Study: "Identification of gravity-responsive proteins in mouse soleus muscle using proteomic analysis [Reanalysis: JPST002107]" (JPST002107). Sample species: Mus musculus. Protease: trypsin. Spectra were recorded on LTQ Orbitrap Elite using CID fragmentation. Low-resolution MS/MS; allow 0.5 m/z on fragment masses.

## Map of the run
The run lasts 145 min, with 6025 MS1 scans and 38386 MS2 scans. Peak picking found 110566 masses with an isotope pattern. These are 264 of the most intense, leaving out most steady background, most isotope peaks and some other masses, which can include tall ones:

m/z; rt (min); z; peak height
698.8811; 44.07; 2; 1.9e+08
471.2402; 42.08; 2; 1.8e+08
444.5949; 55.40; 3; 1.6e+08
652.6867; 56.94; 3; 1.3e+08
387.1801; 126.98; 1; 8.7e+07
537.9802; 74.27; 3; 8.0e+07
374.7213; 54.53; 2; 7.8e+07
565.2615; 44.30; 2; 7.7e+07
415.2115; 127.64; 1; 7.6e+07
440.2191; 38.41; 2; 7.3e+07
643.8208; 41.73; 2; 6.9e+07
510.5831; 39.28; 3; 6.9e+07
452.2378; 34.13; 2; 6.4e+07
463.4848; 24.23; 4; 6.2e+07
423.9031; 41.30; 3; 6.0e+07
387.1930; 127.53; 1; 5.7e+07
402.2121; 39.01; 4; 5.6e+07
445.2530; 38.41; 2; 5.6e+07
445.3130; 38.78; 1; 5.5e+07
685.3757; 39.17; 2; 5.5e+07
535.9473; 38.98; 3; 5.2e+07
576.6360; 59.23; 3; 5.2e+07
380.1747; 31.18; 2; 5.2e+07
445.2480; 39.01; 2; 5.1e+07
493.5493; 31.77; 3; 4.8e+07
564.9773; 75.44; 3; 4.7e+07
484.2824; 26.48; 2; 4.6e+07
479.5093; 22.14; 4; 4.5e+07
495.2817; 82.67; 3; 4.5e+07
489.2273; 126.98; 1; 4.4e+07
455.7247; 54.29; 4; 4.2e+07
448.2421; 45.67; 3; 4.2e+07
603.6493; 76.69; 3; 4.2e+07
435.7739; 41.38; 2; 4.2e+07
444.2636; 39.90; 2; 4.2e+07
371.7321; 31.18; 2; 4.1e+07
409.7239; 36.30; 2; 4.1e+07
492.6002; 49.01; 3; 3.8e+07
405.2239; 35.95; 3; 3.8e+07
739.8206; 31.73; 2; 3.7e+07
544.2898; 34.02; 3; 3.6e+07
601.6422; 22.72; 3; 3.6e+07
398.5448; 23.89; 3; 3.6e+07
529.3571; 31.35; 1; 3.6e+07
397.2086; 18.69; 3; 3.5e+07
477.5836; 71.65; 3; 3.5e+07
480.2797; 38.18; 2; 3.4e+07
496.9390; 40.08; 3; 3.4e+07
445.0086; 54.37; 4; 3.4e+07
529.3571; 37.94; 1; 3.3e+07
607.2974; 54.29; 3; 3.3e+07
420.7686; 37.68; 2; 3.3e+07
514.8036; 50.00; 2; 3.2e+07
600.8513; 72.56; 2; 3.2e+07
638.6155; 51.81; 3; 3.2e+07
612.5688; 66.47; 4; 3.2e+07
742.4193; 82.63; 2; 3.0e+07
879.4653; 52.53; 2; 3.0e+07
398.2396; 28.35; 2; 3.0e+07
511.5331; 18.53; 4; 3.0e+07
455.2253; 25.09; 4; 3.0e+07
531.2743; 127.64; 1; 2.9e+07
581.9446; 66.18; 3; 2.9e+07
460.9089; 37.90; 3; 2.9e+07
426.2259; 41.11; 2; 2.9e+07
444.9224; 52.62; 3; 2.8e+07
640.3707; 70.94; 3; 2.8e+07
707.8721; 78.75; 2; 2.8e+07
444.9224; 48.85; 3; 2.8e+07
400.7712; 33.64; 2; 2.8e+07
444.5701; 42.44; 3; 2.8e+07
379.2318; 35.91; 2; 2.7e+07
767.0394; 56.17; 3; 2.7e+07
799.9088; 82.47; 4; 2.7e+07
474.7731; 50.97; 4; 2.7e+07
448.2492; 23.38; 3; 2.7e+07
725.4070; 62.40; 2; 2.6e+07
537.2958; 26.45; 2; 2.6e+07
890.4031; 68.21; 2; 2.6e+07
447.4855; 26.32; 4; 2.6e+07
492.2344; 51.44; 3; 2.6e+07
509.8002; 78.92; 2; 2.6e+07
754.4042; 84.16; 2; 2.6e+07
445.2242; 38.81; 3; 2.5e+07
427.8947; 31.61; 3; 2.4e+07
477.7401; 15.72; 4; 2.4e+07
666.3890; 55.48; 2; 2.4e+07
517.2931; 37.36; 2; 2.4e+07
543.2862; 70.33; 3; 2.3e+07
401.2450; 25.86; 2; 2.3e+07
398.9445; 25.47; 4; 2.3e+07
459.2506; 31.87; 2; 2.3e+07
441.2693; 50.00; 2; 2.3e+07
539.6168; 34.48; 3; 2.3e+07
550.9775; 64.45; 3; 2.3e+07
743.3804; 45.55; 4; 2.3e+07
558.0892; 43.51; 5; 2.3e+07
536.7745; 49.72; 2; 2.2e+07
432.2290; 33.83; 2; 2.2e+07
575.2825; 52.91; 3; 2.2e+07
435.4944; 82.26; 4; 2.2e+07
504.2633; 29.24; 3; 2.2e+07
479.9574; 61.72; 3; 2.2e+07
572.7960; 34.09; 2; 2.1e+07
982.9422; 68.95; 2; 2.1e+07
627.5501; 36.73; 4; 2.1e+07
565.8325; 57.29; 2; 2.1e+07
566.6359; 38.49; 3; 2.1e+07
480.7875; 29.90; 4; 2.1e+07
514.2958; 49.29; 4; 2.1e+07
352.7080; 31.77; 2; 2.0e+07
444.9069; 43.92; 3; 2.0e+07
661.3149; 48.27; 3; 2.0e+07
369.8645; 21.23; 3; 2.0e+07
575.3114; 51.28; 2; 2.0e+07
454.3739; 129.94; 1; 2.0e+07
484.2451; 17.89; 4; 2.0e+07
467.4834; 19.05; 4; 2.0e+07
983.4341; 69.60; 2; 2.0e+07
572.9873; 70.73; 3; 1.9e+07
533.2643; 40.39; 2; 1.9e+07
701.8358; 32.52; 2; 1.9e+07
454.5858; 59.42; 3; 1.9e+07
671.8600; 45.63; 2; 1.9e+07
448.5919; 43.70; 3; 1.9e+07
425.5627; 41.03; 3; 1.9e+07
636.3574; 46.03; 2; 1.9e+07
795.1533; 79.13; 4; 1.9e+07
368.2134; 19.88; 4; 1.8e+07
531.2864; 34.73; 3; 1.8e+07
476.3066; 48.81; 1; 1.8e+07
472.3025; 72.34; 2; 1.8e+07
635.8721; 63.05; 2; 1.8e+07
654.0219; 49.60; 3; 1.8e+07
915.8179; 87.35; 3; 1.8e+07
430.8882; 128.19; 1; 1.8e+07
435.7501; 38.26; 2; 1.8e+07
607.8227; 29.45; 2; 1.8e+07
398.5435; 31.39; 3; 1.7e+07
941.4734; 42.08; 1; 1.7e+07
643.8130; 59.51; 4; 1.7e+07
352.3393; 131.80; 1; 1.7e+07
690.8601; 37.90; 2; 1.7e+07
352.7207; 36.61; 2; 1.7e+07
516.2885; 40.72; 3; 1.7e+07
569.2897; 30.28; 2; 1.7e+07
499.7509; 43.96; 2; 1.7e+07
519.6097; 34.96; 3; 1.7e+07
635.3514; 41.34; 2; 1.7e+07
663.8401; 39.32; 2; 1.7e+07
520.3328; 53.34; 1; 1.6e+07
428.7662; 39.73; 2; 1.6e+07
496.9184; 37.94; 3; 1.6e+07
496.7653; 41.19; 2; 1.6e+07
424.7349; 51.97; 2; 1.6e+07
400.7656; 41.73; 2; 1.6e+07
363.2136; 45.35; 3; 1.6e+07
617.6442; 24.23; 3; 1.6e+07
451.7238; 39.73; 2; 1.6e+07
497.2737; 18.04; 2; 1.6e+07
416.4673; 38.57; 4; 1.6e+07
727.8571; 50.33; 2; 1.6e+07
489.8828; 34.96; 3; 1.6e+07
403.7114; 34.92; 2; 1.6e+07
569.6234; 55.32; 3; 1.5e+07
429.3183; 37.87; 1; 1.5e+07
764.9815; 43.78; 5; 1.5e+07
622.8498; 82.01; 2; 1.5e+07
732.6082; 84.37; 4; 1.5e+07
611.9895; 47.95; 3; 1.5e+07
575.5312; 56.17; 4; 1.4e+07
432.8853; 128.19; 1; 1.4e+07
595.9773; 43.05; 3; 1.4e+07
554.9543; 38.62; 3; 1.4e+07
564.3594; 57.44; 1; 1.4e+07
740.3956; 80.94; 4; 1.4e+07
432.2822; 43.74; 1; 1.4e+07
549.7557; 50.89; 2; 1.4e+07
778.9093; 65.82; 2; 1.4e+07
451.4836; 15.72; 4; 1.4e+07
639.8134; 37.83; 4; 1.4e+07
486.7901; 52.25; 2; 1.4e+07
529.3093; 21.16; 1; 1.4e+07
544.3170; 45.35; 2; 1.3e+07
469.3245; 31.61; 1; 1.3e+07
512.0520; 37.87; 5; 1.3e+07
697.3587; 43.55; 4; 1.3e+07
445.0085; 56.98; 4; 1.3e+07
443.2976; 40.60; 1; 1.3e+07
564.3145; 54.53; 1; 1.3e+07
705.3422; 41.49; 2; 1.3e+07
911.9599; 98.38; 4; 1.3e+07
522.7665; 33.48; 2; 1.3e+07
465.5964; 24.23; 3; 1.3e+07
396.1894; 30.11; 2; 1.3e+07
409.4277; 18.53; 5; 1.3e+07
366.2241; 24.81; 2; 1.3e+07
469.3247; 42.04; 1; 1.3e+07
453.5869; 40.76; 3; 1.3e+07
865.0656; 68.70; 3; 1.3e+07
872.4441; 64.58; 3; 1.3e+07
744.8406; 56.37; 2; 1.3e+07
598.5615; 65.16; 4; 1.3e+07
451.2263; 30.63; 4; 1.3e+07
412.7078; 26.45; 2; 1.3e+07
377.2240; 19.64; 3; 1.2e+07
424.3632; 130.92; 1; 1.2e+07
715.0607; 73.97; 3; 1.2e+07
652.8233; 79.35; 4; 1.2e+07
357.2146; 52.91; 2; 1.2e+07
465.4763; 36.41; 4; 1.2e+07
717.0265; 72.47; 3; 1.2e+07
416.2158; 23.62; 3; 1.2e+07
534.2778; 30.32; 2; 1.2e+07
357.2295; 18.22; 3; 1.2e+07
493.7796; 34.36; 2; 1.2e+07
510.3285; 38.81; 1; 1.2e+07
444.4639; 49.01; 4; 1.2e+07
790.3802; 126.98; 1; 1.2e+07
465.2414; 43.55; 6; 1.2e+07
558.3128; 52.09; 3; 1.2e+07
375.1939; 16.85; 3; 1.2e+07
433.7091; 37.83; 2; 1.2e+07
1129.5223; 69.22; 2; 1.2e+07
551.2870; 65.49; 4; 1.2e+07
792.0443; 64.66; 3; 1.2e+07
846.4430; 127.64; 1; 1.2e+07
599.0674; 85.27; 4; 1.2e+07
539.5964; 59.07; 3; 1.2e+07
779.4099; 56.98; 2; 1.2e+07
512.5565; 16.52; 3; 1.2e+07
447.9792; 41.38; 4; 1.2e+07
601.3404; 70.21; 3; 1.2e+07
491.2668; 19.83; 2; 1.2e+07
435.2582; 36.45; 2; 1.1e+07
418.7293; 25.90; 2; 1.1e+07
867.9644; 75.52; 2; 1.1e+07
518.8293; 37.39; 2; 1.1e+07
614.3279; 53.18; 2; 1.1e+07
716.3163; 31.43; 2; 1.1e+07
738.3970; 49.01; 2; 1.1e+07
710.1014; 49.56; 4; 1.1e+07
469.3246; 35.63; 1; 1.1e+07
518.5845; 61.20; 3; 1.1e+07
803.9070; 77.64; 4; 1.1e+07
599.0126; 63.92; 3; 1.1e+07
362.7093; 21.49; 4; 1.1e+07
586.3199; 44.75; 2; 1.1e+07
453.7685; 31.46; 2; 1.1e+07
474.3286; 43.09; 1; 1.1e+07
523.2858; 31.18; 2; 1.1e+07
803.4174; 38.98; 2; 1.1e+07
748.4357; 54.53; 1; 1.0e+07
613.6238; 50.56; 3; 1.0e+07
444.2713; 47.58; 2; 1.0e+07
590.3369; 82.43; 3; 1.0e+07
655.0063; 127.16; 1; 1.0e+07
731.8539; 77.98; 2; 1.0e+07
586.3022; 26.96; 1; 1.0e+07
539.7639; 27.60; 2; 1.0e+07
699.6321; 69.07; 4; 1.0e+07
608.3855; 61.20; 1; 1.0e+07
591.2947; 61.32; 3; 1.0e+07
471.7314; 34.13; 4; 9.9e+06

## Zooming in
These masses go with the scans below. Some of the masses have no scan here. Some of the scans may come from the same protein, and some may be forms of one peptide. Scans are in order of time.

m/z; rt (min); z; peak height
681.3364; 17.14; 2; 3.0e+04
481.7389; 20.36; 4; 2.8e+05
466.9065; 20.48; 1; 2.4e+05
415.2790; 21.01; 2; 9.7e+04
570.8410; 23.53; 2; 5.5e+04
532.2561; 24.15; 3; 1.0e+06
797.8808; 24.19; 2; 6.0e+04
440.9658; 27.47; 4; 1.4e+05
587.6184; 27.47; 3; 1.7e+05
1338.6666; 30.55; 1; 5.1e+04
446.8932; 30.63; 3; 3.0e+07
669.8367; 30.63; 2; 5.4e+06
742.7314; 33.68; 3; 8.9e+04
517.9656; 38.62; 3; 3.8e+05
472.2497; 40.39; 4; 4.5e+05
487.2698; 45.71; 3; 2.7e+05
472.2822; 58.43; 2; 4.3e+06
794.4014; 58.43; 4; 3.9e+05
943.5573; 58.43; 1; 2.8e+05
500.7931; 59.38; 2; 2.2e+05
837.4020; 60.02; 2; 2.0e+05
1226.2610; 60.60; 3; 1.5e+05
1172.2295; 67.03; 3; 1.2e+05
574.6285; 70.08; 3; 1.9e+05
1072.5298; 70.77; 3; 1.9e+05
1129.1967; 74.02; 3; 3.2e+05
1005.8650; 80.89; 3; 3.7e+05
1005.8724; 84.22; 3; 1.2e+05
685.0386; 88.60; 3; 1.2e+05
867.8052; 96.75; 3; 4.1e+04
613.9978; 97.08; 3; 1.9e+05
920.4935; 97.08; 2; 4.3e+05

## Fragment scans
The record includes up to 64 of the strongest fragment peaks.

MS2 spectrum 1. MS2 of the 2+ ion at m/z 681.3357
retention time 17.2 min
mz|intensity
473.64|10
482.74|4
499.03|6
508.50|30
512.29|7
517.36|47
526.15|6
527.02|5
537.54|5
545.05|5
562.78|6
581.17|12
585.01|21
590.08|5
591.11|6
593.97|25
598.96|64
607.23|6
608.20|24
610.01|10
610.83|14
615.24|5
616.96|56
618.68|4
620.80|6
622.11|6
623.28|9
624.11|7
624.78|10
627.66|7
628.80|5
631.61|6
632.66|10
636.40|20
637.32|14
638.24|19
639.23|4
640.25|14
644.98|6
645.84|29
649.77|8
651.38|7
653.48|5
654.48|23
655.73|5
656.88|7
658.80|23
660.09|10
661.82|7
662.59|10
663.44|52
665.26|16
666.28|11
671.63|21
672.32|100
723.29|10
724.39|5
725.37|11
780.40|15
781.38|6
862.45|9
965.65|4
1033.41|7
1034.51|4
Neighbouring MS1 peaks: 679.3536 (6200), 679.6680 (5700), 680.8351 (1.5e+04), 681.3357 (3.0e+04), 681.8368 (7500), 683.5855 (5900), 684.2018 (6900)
Proposed peptide: [Carbamidomethyl]-ASQRHSGPSSYK (0.15) or ASQRH[Carbamidomethyl]SGPSSYK (0.10)
Localization is not certain.
Source protein: Four and a half LIM domains protein 1 (Fhl1, A2AEX8), if the peptide is right
Marked peaks, taking the likeliest candidate:
m/z 581.17: y5
m/z 638.24: y6
m/z 725.37: y7
m/z 862.45: y8
m/z 672.32: precursor-H2O++
m/z 639.23: y6 13C

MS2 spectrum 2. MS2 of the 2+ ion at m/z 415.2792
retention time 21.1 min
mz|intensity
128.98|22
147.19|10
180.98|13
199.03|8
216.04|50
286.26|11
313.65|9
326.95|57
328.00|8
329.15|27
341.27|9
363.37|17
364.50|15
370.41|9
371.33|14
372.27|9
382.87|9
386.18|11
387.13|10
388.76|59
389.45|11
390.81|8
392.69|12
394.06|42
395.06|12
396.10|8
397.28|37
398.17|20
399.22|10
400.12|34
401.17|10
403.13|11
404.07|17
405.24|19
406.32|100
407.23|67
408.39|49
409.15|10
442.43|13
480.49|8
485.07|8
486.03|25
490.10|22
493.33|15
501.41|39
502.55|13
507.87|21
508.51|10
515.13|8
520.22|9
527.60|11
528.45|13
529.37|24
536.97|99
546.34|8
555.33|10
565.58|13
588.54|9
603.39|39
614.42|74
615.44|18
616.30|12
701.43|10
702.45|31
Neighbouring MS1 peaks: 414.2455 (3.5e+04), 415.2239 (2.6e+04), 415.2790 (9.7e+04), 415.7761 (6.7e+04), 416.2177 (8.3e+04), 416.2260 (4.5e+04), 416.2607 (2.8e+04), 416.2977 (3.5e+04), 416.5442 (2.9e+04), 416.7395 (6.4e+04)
Proposed peptide: SQILLKK (0.85)
Marked peaks:
m/z 147.19: y1
m/z 501.41: y4
m/z 614.42: y5
m/z 216.04: b2
m/z 329.15: b3
m/z 555.33: b5
m/z 199.03: b2-NH3
m/z 406.32: precursor-H2O++
m/z 502.55: y4 13C
m/z 615.44: y5 13C

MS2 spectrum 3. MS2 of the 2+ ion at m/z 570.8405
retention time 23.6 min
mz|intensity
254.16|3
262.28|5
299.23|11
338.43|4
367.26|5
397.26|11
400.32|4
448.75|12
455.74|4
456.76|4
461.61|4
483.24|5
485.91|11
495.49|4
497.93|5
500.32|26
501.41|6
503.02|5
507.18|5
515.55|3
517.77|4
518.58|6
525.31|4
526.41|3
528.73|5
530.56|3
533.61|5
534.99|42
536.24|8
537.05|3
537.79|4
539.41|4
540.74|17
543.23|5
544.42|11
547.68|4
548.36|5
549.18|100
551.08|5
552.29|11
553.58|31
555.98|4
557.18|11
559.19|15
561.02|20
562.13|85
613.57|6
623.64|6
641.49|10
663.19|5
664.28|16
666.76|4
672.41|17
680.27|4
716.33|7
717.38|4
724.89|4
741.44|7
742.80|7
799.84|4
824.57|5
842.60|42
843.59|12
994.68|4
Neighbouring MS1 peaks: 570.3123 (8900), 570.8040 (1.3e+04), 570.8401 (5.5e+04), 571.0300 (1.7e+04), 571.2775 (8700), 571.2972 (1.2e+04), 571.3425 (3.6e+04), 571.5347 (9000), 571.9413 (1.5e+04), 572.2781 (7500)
Proposed peptide: [Carbamidomethyl]-LKTQLPQQK (0.50) or LK[Carbamidomethyl]TQLPQQK (0.30)
Localization is not certain.
Source protein: Tripartite motif-containing protein 72 (Trim72, Q1XH17), if the peptide is right
Marked peaks, taking the likeliest candidate:
m/z 500.32: y4
m/z 741.44: y6
m/z 842.60: y7
m/z 485.91: y8++
m/z 299.23: b2
m/z 400.32: b3
m/z 641.49: b5
m/z 994.68: b8
m/z 824.57: y7-H2O
m/z 562.13: precursor-H2O++
m/z 501.41: y4 13C
m/z 843.59: y7 13C

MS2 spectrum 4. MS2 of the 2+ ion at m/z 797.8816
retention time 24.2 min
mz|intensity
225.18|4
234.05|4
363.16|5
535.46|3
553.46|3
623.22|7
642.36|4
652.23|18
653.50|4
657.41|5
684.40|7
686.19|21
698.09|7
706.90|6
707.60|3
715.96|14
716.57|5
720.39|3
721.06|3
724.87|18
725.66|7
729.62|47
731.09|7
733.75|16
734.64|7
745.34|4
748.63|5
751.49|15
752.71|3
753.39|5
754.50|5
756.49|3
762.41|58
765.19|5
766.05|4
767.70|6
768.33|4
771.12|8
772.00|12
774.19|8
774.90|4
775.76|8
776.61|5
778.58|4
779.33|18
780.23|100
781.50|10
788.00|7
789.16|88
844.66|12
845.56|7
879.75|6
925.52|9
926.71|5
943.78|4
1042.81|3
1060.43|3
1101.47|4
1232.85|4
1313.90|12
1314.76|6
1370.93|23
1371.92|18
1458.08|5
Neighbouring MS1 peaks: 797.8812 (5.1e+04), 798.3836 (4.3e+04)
Proposed peptide: HSGPSSYKVGTMSEK (0.99)
Source protein: Four and a half LIM domains protein 1 (Fhl1, A2AEX8)
Marked peaks:
m/z 363.16: y3
m/z 652.23: y6
m/z 751.49: y7
m/z 879.75: y8
m/z 1042.81: y9
m/z 1313.90: y12
m/z 1370.93: y13
m/z 686.19: y13++
m/z 729.62: y14++
m/z 225.18: b2
m/z 553.46: b6
m/z 716.57: b7
m/z 844.66: b8
m/z 943.78: b9
m/z 1232.85: b12
m/z 724.87: b14++
m/z 535.46: b6-H2O
m/z 925.52: b9-H2O
m/z 789.16: precursor-H2O++
m/z 845.56: b8 13C
m/z 1314.76: y12 13C
m/z 1371.92: y13 13C

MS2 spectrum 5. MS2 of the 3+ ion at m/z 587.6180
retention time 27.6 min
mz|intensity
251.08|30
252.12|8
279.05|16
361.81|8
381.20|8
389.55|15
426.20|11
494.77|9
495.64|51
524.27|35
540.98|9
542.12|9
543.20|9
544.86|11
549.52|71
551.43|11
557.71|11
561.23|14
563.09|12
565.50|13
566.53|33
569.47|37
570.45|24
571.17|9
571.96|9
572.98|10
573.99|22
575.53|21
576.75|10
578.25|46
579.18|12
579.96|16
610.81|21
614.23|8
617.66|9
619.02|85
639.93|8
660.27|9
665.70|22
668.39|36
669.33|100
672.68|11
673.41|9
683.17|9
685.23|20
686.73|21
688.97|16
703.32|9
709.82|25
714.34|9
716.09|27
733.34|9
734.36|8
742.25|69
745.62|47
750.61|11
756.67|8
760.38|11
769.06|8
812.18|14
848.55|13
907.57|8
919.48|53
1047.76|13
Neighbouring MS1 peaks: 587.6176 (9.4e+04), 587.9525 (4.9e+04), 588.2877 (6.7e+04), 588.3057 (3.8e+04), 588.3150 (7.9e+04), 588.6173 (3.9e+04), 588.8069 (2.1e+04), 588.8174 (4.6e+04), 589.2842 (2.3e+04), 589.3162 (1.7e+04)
Proposed peptide: DYFVSC[Carbamidomethyl]PGRGHGRPR (0.99)
Source protein: Hemopexin (Hpx, Q91X72)
Marked peaks:
m/z 495.64: y9++
m/z 575.53: y10++
m/z 619.02: y11++
m/z 668.39: y12++
m/z 742.25: y13++
m/z 549.52: y14+++
m/z 279.05: b2
m/z 426.20: b3
m/z 542.12: b9++
m/z 745.62: b13++
m/z 251.08: a2

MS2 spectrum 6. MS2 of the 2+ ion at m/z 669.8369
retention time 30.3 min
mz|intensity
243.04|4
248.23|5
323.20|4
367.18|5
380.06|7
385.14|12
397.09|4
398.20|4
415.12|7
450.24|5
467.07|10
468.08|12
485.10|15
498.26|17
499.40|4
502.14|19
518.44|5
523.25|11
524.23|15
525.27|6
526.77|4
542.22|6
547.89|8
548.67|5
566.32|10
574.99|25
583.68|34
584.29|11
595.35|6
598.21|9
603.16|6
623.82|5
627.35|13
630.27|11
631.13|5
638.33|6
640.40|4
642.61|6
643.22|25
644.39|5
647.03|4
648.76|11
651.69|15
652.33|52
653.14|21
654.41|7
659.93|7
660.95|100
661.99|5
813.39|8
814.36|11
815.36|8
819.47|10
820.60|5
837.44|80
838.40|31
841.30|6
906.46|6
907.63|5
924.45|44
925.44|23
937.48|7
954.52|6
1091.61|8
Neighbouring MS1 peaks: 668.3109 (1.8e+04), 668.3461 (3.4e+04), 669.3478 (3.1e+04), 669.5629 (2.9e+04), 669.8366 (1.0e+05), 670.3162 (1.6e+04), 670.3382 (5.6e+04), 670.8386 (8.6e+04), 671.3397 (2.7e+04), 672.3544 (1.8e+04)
Proposed peptide: GDNQSPIELHTK (0.99)
Source protein: Carbonic anhydrase 3 (Ca3, P16015)
Marked peaks:
m/z 248.23: y2
m/z 385.14: y3
m/z 498.26: y4
m/z 627.35: y5
m/z 837.44: y7
m/z 924.45: y8
m/z 526.77: y9++
m/z 583.68: y10++
m/z 415.12: b4
m/z 502.14: b5
m/z 841.30: b8
m/z 954.52: b9
m/z 1091.61: b10
m/z 367.18: y3-H2O
m/z 819.47: y7-H2O
m/z 906.46: y8-H2O
m/z 574.99: y10-H2O++
m/z 397.09: b4-H2O
m/z 398.20: b4-NH3
m/z 485.10: b5-NH3
m/z 937.48: b9-NH3
m/z 813.39: a8
m/z 660.95: precursor-H2O++
m/z 499.40: y4 13C
m/z 820.60: y7-H2O 13C
m/z 838.40: y7 13C
m/z 925.44: y8 13C

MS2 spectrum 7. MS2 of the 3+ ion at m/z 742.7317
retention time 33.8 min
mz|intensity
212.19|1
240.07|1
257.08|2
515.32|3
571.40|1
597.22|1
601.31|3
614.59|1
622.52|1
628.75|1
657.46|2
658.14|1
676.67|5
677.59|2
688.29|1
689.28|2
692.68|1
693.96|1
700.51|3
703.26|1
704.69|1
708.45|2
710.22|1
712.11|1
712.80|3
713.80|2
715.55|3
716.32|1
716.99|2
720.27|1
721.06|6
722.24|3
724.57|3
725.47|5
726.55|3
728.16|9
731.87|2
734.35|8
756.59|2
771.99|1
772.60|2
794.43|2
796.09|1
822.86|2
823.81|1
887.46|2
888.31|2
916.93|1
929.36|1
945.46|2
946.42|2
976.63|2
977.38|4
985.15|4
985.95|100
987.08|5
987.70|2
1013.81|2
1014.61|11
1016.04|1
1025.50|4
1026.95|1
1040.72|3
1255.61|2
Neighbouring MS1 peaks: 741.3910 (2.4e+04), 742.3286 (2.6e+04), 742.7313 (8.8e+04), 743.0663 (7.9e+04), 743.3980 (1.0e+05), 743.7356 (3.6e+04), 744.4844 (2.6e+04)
Proposed peptide: [Carbamidomethyl]-AKPVWYAGRDPAAAPATGNKK (0.20) or AK[Carbamidomethyl]PVWYAGRDPAAAPATGNKK (0.20)
Localization is not certain.
Source protein: 2-oxoglutarate dehydrogenase complex component E1 (Ogdh, Q60597), if the peptide is right
Marked peaks, taking the likeliest candidate:
m/z 1025.50: y11
m/z 712.80: y15++
m/z 985.95: y19++
m/z 257.08: b2
m/z 721.06: b13++

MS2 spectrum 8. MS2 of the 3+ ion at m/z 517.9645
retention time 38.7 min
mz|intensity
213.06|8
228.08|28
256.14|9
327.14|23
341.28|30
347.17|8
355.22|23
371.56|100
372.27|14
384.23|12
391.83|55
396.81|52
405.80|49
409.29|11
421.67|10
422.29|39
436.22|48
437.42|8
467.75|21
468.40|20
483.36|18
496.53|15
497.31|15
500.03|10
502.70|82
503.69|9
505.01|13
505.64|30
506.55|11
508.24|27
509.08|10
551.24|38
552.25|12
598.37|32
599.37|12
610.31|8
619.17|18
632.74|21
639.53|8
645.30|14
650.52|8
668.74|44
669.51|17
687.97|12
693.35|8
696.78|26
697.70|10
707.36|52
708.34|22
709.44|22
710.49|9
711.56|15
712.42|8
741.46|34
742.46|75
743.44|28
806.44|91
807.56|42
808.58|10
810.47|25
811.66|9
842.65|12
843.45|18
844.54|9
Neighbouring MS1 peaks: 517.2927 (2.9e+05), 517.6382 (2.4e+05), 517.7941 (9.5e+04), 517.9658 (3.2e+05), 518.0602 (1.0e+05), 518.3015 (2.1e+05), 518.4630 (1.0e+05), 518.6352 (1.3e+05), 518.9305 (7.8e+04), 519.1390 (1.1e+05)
Proposed peptide: RKPDIVTPN[Deamidated]GLNVK (0.25) or RKPDIVTPNGLN[Deamidated]VK (0.05)
Localization is not certain.
Source protein: Glycogen [starch] synthase, muscle (Gys1, Q9Z1E4), if the peptide is right
Marked peaks, taking the likeliest candidate:
m/z 645.30: y6
m/z 742.46: y7
m/z 371.56: y7++
m/z 843.45: y8
m/z 422.29: y8++
m/z 610.31: b5
m/z 810.47: b7
m/z 405.80: b7++
m/z 743.44: y7 13C
m/z 811.66: b7 13C
m/z 844.54: y8 13C

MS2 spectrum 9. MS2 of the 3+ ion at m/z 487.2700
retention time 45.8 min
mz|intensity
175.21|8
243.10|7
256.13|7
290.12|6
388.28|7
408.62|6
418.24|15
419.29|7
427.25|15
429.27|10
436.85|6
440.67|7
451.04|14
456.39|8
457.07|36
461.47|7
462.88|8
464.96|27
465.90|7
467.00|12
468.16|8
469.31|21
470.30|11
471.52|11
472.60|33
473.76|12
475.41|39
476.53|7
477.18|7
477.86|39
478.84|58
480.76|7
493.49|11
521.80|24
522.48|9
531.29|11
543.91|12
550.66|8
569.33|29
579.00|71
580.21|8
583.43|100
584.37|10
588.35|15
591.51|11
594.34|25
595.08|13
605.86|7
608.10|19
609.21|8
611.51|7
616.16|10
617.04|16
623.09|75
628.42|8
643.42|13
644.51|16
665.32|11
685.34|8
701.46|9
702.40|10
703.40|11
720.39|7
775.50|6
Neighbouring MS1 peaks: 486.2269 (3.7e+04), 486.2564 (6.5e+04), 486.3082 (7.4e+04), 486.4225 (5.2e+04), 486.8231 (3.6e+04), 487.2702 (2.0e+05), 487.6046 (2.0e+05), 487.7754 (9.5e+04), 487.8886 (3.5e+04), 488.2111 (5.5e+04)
Proposed peptide: [Carbamidomethyl]-SKSDPIMLLKDR (0.40) or SK[Carbamidomethyl]SDPIMLLKDR (0.30)
Localization is not certain.
Source protein: Pyruvate dehydrogenase E1 component subunit alpha, somatic form, mitochondrial (Pdha1, P35486), if the peptide is right
Marked peaks, taking the likeliest candidate:
m/z 175.21: y1
m/z 290.12: y2
m/z 418.24: y3
m/z 531.29: y4
m/z 644.51: y5
m/z 775.50: y6
m/z 388.28: y6++
m/z 493.49: y8++
m/z 594.34: y10++
m/z 475.41: b4
m/z 685.34: b6
m/z 521.80: b9++
m/z 643.42: b11++
m/z 256.13: b2-NH3
m/z 476.53: b4 13C

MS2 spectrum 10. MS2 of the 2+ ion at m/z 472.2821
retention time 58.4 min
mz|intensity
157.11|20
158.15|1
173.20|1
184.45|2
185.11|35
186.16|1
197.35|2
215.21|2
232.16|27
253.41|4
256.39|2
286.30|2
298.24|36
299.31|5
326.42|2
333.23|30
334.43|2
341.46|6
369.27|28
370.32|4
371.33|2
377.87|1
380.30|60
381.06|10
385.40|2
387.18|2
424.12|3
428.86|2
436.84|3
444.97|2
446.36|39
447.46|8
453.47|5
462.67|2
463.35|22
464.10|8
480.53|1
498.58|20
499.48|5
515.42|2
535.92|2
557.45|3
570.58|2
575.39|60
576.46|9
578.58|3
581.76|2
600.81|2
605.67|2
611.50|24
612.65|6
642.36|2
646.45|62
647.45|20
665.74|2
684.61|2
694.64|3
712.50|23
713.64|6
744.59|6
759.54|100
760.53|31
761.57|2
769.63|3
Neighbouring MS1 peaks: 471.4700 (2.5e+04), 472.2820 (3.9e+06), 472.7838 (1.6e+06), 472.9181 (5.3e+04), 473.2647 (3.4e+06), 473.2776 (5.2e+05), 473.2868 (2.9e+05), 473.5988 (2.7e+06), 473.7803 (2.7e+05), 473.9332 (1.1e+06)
Proposed peptide: AILAELTGR (0.99)
Source protein: Pyruvate dehydrogenase E1 component subunit alpha, somatic form, mitochondrial (Pdha1, P35486)
Marked peaks:
m/z 232.16: y2
m/z 333.23: y3
m/z 446.36: y4
m/z 575.39: y5
m/z 646.45: y6
m/z 759.54: y7
m/z 380.30: y7++
m/z 436.84: y8++
m/z 185.11: b2
m/z 298.24: b3
m/z 369.27: b4
m/z 611.50: b6
m/z 712.50: b7
m/z 769.63: b8
m/z 557.45: y5-H2O
m/z 157.11: a2 or y1-H2O
m/z 463.35: precursor-H2O++
m/z 370.32: b4 13C
m/z 447.46: y4 13C
m/z 576.46: y5 13C
m/z 612.65: b6 13C
m/z 647.45: y6 13C
m/z 713.64: b7 13C
m/z 760.53: y7 13C

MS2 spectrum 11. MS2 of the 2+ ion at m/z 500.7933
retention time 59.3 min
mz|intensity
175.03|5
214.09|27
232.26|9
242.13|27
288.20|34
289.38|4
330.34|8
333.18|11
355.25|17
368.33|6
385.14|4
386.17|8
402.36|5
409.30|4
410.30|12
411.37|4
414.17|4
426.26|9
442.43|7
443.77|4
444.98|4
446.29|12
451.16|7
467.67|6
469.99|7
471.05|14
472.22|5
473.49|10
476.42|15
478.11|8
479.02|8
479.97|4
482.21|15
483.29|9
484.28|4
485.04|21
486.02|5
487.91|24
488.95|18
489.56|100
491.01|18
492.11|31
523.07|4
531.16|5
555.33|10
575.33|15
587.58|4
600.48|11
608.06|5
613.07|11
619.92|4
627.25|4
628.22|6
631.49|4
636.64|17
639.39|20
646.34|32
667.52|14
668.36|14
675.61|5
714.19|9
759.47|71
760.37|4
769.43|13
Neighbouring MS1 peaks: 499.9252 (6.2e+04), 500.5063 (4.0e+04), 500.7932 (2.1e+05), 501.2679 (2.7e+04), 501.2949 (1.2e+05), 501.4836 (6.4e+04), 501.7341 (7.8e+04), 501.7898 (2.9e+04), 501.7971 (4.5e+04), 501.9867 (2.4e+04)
Relative to scan 10, this peptide measures about 57.02 Da heavier. Recurring here: that scan's y2, y3, y4, y5, y6 and y7. Moved by the same mass: that scan's b2 to 242.13, b3 to 355.25, b4 to 426.26, b6 to 668.36, b7 to 769.43.
Proposed peptide: [Carbamidomethyl]-AILAELTGR (0.70)
Source protein: Pyruvate dehydrogenase E1 component subunit alpha, somatic form, mitochondrial (Pdha1, P35486), if the peptide is right
Marked peaks:
m/z 175.03: y1
m/z 232.26: y2
m/z 333.18: y3
m/z 446.29: y4
m/z 575.33: y5
m/z 288.20: y5++
m/z 646.34: y6
m/z 759.47: y7
m/z 242.13: b2
m/z 355.25: b3
m/z 426.26: b4
m/z 555.33: b5
m/z 668.36: b6
m/z 769.43: b7
m/z 214.09: y2-H2O or a2
m/z 492.11: precursor-H2O++
m/z 760.37: y7 13C

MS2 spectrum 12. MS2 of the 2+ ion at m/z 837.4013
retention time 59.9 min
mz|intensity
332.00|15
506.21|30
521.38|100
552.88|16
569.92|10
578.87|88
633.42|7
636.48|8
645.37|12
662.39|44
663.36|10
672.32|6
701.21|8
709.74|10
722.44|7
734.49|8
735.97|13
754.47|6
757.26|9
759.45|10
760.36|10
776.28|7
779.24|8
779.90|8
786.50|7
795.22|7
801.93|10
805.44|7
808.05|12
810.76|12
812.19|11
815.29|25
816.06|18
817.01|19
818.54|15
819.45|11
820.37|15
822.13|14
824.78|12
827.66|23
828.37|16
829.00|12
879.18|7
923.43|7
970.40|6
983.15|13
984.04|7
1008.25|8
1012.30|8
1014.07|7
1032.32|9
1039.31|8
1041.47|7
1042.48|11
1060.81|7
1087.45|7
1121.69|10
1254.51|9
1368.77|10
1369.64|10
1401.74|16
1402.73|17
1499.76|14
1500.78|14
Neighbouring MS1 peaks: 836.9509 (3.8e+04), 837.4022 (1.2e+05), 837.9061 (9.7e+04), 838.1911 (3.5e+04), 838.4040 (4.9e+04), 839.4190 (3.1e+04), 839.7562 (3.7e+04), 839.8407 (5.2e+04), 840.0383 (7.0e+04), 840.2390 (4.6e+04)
Proposed peptide: [Carbamidomethyl]-VVFDDTYDRSMLR (0.75)
Source protein: Carbonic anhydrase 3 (Ca3, P16015), if the peptide is right
Marked peaks:
m/z 506.21: y4
m/z 662.39: y5
m/z 1041.47: y8
m/z 521.38: y8++
m/z 578.87: y9++
m/z 636.48: y10++
m/z 709.74: y11++
m/z 633.42: b5
m/z 734.49: b6
m/z 1012.30: b8
m/z 1499.76: b12
m/z 645.37: y5-NH3
m/z 923.43: y7-NH3
m/z 1254.51: y10-NH3
m/z 1500.78: y12-NH3
m/z 759.45: y12++ or y6-H2O
m/z 828.37: precursor-H2O++
m/z 663.36: y5 13C

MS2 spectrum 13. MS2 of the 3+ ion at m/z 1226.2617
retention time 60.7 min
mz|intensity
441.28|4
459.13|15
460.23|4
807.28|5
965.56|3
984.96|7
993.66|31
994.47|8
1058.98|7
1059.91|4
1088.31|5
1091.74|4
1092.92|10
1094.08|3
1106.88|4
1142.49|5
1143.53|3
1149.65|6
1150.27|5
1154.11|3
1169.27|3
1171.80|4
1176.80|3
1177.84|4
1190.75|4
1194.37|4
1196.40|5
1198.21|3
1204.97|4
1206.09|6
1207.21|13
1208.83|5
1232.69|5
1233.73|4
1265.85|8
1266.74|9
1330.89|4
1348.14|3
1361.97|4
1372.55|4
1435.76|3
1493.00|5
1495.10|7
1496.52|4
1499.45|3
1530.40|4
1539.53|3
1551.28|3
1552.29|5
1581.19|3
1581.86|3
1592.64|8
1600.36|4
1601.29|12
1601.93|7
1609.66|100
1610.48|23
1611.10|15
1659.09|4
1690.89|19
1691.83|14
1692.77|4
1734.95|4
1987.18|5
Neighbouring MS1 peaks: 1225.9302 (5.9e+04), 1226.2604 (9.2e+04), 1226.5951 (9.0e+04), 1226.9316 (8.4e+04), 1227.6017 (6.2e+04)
Proposed peptide: GDNQSPIELHTK[Carboxymethyl]DIKHDPSLQPWSASYDPGSAK (0.20) or GDNQSPIELHTKDIK[Carboxymethyl]HDPSLQPWSASYDPGSAK (0.15)
Localization is not certain.
Source protein: Carbonic anhydrase 3 (Ca3, P16015), if the peptide is right
Marked peaks, taking the likeliest candidate:
m/z 459.13: y5
m/z 1265.85: y12
m/z 1690.89: y16
m/z 1092.92: y20++
m/z 1150.27: y21++
m/z 1091.74: b10
m/z 1734.95: b15
m/z 1987.18: b17
m/z 993.66: b17++
m/z 1552.29: b27++
m/z 1609.66: b28++
m/z 441.28: y5-H2O
m/z 965.56: y10-NH3
m/z 460.23: y5 13C
m/z 1691.83: y16 13C

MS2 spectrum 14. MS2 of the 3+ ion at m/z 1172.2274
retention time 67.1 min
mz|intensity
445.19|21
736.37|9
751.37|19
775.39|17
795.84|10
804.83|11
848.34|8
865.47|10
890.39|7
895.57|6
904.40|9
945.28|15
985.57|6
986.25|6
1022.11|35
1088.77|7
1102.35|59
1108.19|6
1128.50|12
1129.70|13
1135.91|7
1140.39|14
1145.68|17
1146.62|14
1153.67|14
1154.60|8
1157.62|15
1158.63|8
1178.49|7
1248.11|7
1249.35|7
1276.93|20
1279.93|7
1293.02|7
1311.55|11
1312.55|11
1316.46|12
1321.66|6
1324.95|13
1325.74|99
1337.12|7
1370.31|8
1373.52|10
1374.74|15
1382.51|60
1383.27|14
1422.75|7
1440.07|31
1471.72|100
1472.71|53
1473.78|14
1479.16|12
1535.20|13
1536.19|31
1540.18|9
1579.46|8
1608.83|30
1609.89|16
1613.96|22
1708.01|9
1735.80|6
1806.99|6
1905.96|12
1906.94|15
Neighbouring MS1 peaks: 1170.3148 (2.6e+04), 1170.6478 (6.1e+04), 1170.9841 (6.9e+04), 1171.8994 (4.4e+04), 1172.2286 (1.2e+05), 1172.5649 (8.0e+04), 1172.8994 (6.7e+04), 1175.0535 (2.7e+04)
Proposed peptide: KC[Carbamidomethyl]FSIDNPGYEPEVVAVHPGGDTVAVGGTDGNVR via the M+1 peak (0.80)
Source protein: WD repeat-containing protein 1 (Wdr1, O88342), if the peptide is right
Marked peaks:
m/z 445.19: y4
m/z 775.39: y8
m/z 1145.68: y12
m/z 1374.74: y15
m/z 1471.72: y16
m/z 736.37: y16++
m/z 1608.83: y17
m/z 804.83: y17++
m/z 1708.01: y18
m/z 890.39: y19++
m/z 1102.35: y23++
m/z 1248.11: y25++
m/z 1276.93: y26++
m/z 1324.95: y27++
m/z 1382.51: y28++
m/z 1440.07: y29++
m/z 1540.18: y31++
m/z 751.37: b6
m/z 865.47: b7
m/z 1311.55: b11
m/z 1735.80: b15
m/z 1806.99: b16
m/z 904.40: b16++
m/z 1905.96: b17
m/z 1022.11: b18++
m/z 1370.31: b26++
m/z 985.57: b29+++
m/z 1535.20: b30++
m/z 1128.50: y12-NH3
m/z 1157.62: y24-H2O++
m/z 848.34: b7-NH3
m/z 1146.62: y12 13C
m/z 1312.55: b11 13C
m/z 1472.71: y16 13C
m/z 1609.89: y17 13C
m/z 1906.94: b17 13C

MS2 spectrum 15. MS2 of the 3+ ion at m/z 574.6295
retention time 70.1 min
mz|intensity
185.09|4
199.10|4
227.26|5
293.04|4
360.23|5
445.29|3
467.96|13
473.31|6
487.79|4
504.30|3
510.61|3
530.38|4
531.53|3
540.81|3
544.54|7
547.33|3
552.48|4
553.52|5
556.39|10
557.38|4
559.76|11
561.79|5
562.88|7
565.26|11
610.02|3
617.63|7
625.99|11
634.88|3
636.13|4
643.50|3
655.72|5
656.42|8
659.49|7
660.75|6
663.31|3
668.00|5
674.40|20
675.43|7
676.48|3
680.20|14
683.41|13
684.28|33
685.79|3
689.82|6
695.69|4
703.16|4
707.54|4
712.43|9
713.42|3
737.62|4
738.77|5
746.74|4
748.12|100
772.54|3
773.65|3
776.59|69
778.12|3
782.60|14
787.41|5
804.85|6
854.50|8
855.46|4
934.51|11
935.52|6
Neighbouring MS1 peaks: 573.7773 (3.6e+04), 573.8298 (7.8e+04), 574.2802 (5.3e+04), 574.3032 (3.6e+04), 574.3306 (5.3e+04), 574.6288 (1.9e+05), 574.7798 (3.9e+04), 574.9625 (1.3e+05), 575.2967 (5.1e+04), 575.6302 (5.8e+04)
Proposed peptide: [Carbamidomethyl]-IGEDYISDLDQLRK (0.50) or IGE[Carbamidomethyl]DYISDLDQLRK (0.35)
Localization is not certain.
Source protein: Glycogen phosphorylase, muscle form (Pygm, Q9WUB3)
Marked peaks, taking the likeliest candidate:
m/z 659.49: y5
m/z 772.54: y6
m/z 625.99: y10++
m/z 683.41: y11++
m/z 748.12: y12++
m/z 776.59: y13++
m/z 674.40: y11-H2O++

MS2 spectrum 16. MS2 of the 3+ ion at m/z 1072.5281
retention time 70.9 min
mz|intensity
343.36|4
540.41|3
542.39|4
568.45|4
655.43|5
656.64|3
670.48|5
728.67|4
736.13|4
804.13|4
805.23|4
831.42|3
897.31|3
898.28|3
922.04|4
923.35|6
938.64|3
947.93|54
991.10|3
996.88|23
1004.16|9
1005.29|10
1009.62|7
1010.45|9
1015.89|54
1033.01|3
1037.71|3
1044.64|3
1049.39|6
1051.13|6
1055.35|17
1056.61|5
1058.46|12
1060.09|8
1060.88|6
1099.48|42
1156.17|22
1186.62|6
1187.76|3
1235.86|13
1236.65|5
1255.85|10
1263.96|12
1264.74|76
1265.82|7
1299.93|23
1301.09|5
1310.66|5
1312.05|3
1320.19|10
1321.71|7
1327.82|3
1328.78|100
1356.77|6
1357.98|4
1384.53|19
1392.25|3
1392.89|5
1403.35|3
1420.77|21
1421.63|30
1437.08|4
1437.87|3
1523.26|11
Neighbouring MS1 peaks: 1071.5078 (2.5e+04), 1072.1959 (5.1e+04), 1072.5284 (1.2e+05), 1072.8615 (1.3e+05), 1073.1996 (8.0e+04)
Proposed peptide: GIGFGQGAGC[Carbamidomethyl]LSTDTGEHLGLQ[Deamidated]FQQSPKPAR (0.70) or GIGFGQGAGC[Carbamidomethyl]LSTDTGEHLGLQFQQ[Deamidated]SPKPAR (0.10) or GIGFGQGAGC[Carbamidomethyl]LSTDTGEHLGLQFQ[Deamidated]QSPKPAR (0.05)
Localization is not certain.
Source protein: Cysteine and glycine-rich protein 3 (Csrp3, P50462)
Marked peaks, taking the likeliest candidate:
m/z 343.36: y3
m/z 568.45: y5
m/z 655.43: y6
m/z 1058.46: y9
m/z 736.13: y13++
m/z 1005.29: y18++
m/z 1099.48: y20++
m/z 1156.17: y21++
m/z 1235.86: y22++
m/z 1264.74: y23++
m/z 1299.93: y24++
m/z 1328.78: y25++
m/z 1392.89: y26++
m/z 1421.63: y27++
m/z 1523.26: y29++
m/z 1015.89: y29+++
m/z 1321.71: b14
m/z 1437.08: b28++
m/z 1255.85: y23-H2O++
m/z 947.93: y17++ or y27+++

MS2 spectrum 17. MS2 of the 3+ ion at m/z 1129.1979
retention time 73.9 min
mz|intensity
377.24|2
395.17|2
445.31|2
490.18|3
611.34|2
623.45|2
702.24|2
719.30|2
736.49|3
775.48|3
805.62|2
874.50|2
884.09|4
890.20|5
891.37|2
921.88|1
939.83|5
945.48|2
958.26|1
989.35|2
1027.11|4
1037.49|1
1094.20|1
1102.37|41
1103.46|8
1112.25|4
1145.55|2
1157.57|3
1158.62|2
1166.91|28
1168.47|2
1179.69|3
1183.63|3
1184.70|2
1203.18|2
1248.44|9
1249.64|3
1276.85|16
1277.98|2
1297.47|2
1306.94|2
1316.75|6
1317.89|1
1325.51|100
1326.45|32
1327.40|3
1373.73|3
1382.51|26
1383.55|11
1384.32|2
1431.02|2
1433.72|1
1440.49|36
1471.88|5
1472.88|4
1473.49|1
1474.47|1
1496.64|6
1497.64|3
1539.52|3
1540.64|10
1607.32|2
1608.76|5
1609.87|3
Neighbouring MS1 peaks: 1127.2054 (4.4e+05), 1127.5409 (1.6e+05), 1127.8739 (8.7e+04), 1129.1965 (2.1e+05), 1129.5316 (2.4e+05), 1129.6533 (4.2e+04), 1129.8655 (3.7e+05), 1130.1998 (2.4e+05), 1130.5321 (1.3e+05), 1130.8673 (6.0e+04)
Proposed peptide: C[Carbamidomethyl]FSIDNPGYEPEVVAVHPGGDTVAVGGTDGNVR (0.99)
Source protein: WD repeat-containing protein 1 (Wdr1, O88342)
Marked peaks:
m/z 445.31: y4
m/z 775.48: y8
m/z 1145.55: y12
m/z 1471.88: y16
m/z 736.49: y16++
m/z 1608.76: y17
m/z 939.83: y20++
m/z 1102.37: y23++
m/z 1166.91: y24++
m/z 1248.44: y25++
m/z 1276.85: y26++
m/z 1325.51: y27++
m/z 884.09: y27+++
m/z 1382.51: y28++
m/z 1496.64: y30++
m/z 395.17: b3
m/z 1183.63: b10
m/z 1112.25: b21-H2O++
m/z 1184.70: b10 13C
m/z 1472.88: y16 13C
m/z 1609.87: y17 13C

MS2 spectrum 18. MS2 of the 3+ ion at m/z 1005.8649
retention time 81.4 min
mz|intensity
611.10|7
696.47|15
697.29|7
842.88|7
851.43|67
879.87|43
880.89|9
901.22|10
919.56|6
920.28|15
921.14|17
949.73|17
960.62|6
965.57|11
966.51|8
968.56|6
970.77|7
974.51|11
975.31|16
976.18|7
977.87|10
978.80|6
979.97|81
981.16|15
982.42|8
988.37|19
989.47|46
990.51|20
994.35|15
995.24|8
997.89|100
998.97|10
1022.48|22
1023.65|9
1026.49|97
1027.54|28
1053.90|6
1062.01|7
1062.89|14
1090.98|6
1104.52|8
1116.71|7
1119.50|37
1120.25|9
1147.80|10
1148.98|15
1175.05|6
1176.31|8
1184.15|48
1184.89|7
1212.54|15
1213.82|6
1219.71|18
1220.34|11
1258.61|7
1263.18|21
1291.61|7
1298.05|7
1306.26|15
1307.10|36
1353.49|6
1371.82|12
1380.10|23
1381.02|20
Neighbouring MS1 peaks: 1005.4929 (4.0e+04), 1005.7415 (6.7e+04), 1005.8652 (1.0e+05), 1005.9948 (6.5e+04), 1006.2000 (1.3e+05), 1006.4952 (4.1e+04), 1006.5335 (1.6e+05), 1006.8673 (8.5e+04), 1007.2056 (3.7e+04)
Proposed peptide: no confident match

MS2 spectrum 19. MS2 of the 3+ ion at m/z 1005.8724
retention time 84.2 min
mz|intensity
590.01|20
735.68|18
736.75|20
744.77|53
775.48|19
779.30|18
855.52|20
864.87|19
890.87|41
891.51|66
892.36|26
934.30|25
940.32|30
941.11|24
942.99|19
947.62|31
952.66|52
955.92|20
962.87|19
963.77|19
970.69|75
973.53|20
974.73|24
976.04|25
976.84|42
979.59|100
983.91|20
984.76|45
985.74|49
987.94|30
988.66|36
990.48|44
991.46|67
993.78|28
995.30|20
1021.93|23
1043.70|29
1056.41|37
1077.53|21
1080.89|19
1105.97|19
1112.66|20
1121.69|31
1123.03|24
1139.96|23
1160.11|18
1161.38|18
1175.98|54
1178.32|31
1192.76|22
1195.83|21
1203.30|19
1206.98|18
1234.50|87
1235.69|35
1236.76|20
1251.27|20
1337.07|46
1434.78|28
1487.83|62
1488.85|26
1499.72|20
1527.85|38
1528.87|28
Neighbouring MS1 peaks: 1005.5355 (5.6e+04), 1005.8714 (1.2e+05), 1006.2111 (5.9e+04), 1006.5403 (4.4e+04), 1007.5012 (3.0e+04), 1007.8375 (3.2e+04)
Proposed peptide: LRSLFSSAEN[Deamidated]EPPVPLVGNWRPPQPVK (0.35) or LRSLFSSAENEPPVPLVGN[Deamidated]WRPPQPVK (0.20) or LRSLFSSAENEPPVPLVGNWRPPQ[Deamidated]PVK (0.10) or LRSLFSSAENEPPVPLVGNWRPPQPVK via the M+1 peak (0.05)
Source protein: Carbonic anhydrase 3 (Ca3, P16015), if the peptide is right
Marked peaks, taking the likeliest candidate:
m/z 1121.69: y9
m/z 590.01: y10++
m/z 1487.83: y13
m/z 744.77: y13++
m/z 891.51: y16++
m/z 955.92: y17++
m/z 1077.53: y19++
m/z 991.46: b9
m/z 1175.98: b21++
m/z 1337.07: b24++
m/z 973.53: b9-H2O
m/z 1488.85: y13 13C

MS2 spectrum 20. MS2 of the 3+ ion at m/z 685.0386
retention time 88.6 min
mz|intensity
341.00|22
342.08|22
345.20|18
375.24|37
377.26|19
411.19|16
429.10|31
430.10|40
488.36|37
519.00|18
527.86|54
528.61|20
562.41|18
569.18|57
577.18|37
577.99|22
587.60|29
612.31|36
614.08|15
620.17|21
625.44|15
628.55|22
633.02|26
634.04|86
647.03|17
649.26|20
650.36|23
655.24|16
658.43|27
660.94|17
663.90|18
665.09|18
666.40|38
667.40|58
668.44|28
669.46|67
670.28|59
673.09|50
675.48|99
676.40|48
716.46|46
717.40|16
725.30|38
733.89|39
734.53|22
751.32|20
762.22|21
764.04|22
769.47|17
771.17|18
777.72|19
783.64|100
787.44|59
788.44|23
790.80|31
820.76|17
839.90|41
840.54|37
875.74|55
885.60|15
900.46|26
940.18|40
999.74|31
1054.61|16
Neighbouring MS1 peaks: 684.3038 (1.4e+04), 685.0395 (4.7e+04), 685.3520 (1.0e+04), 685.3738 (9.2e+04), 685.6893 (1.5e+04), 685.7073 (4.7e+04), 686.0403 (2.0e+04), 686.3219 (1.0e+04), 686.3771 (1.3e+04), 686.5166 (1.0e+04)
Proposed peptide: [Carbamidomethyl]-RWLVLC[Carbamidomethyl]NPGLAEVIAER (0.65)
Source protein: Glycogen phosphorylase, muscle form (Pygm, Q9WUB3), if the peptide is right
Marked peaks:
m/z 375.24: y3
m/z 488.36: y4
m/z 716.46: y6
m/z 787.44: y7
m/z 900.46: y8
m/z 1054.61: y10
m/z 527.86: y10++
m/z 771.17: y14++
m/z 612.31: b4
m/z 885.60: b6
m/z 577.18: b9++
m/z 634.04: b10++
m/z 669.46: b11++
m/z 733.89: b12++
m/z 783.64: b13++
m/z 839.90: b14++
m/z 875.74: b15++
m/z 940.18: b16++
m/z 769.47: y7-H2O
m/z 519.00: y10-H2O++
m/z 717.40: y6 13C
m/z 788.44: y7 13C

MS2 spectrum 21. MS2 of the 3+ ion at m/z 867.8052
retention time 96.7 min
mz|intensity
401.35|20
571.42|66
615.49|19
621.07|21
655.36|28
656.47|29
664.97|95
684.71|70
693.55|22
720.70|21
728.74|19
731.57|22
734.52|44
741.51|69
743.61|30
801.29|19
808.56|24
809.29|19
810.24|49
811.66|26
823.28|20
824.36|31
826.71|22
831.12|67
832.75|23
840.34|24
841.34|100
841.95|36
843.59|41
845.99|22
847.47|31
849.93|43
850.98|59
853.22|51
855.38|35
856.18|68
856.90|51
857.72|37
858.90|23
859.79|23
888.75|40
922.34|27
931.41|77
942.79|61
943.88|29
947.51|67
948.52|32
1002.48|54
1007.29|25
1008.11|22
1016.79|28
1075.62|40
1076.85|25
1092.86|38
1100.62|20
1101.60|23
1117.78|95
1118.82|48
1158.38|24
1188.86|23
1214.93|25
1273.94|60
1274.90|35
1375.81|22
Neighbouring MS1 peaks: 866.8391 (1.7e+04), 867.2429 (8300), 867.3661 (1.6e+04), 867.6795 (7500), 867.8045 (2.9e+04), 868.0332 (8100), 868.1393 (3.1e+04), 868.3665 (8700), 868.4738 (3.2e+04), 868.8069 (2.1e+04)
Proposed peptide: TGVK[Carbamidomethyl]DLTAVSNNAGVDNFGLGLLLR (0.15) or [Carbamidomethyl]-TGVKDLTAVSNNAGVDNFGLGLLLR (0.10)
Localization is not certain.
Source protein: Succinyl-CoA:3-ketoacid coenzyme A transferase 1, mitochondrial (Oxct1, Q9D0K2), if the peptide is right
Marked peaks, taking the likeliest candidate:
m/z 401.35: y3
m/z 571.42: y5
m/z 684.71: y6
m/z 741.51: y7
m/z 888.75: y8
m/z 1117.78: y10
m/z 1273.94: y12
m/z 843.59: b8
m/z 942.79: b9
m/z 664.97: b13++
m/z 693.55: b14++
m/z 931.41: b18++
m/z 922.34: b18-H2O++
m/z 1007.29: b20-H2O++
m/z 943.88: b9 13C
m/z 1118.82: y10 13C
m/z 1274.90: y12 13C

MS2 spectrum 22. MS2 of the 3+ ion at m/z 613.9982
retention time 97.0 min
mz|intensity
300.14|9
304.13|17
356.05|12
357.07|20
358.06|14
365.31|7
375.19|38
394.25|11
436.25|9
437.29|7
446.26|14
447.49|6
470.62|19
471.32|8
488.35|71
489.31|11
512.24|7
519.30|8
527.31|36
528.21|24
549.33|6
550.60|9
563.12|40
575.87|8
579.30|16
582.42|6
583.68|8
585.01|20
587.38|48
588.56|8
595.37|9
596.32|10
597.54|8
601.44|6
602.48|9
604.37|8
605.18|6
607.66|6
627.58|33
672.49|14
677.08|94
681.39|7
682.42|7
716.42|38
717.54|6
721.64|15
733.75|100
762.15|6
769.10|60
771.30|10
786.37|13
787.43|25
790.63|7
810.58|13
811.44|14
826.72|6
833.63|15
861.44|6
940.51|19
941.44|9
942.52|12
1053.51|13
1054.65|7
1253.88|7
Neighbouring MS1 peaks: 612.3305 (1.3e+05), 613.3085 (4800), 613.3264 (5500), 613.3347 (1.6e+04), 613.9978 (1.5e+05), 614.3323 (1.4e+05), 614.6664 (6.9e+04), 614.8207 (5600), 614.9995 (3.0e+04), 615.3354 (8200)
Proposed peptide: WLVLC[Carbamidomethyl]NPGLAEVIAER (0.99)
Source protein: Glycogen phosphorylase, muscle form (Pygm, Q9WUB3)
Marked peaks:
m/z 304.13: y2
m/z 375.19: y3
m/z 488.35: y4
m/z 587.38: y5
m/z 716.42: y6
m/z 787.43: y7
m/z 585.01: y11++
m/z 721.64: y13++
m/z 771.30: y14++
m/z 300.14: b2
m/z 512.24: b4
m/z 672.49: b5
m/z 786.37: b6
m/z 940.51: b8
m/z 1053.51: b9
m/z 527.31: b9++
m/z 563.12: b10++
m/z 627.58: b11++
m/z 677.08: b12++
m/z 733.75: b13++
m/z 769.10: b14++
m/z 833.63: b15++
m/z 575.87: y11-H2O++
m/z 489.31: y4 13C
m/z 588.56: y5 13C
m/z 717.54: y6 13C
m/z 941.44: b8 13C

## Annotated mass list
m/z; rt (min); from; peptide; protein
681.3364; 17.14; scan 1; [Carbamidomethyl]-ASQRHSGPSSYK (only a guess); Fhl1, if the peptide is right
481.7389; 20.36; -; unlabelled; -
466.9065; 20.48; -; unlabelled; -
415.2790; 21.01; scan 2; SQILLKK; -
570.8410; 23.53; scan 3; [Carbamidomethyl]-LKTQLPQQK (only a guess); Trim72, if the peptide is right
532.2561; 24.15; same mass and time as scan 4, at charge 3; HSGPSSYKVGTMSEK; Fhl1
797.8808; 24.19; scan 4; HSGPSSYKVGTMSEK; Fhl1
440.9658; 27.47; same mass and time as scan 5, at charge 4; DYFVSC[Carbamidomethyl]PGRGHGRPR; Hpx
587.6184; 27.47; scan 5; DYFVSC[Carbamidomethyl]PGRGHGRPR; Hpx
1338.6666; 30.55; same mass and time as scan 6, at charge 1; GDNQSPIELHTK; Ca3
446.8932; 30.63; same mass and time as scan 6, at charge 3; GDNQSPIELHTK; Ca3
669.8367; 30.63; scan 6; GDNQSPIELHTK; Ca3
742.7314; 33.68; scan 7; [Carbamidomethyl]-AKPVWYAGRDPAAAPATGNKK (only a guess); Ogdh, if the peptide is right
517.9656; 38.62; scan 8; RKPDIVTPN[Deamidated]GLNVK (only a guess); Gys1, if the peptide is right
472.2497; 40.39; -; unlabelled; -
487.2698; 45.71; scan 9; [Carbamidomethyl]-SKSDPIMLLKDR (only a guess); Pdha1, if the peptide is right
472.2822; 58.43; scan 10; AILAELTGR; Pdha1
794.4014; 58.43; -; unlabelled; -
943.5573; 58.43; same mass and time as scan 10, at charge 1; AILAELTGR; Pdha1
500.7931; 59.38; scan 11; [Carbamidomethyl]-AILAELTGR (uncertain); Pdha1, if the peptide is right
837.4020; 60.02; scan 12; [Carbamidomethyl]-VVFDDTYDRSMLR (uncertain); Ca3, if the peptide is right
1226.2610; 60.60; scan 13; GDNQSPIELHTK[Carboxymethyl]DIKHDPSLQPWSASYDPGSAK (only a guess); Ca3, if the peptide is right
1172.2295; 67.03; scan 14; KC[Carbamidomethyl]FSIDNPGYEPEVVAVHPGGDTVAVGGTDGNVR via the M+1 peak (uncertain); Wdr1, if the peptide is right
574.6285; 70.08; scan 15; [Carbamidomethyl]-IGEDYISDLDQLRK (site uncertain); Pygm
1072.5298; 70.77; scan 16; GIGFGQGAGC[Carbamidomethyl]LSTDTGEHLGLQ[Deamidated]FQQSPKPAR (site uncertain); Csrp3
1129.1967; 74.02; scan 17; C[Carbamidomethyl]FSIDNPGYEPEVVAVHPGGDTVAVGGTDGNVR; Wdr1
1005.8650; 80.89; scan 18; unlabelled; -
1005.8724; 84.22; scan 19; LRSLFSSAEN[Deamidated]EPPVPLVGNWRPPQPVK (only a guess); Ca3, if the peptide is right
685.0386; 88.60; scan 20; [Carbamidomethyl]-RWLVLC[Carbamidomethyl]NPGLAEVIAER (uncertain); Pygm, if the peptide is right
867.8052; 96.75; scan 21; TGVK[Carbamidomethyl]DLTAVSNNAGVDNFGLGLLLR (only a guess); Oxct1, if the peptide is right
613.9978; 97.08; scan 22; WLVLC[Carbamidomethyl]NPGLAEVIAER; Pygm
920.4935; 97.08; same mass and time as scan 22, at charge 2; WLVLC[Carbamidomethyl]NPGLAEVIAER; Pygm

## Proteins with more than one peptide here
- Scans 15 and 22: 2 peptides of Glycogen phosphorylase, muscle form (Pygm, Q9WUB3). These scans cover residues 492-521 of its 842 residues. Scan 20 may belong here too.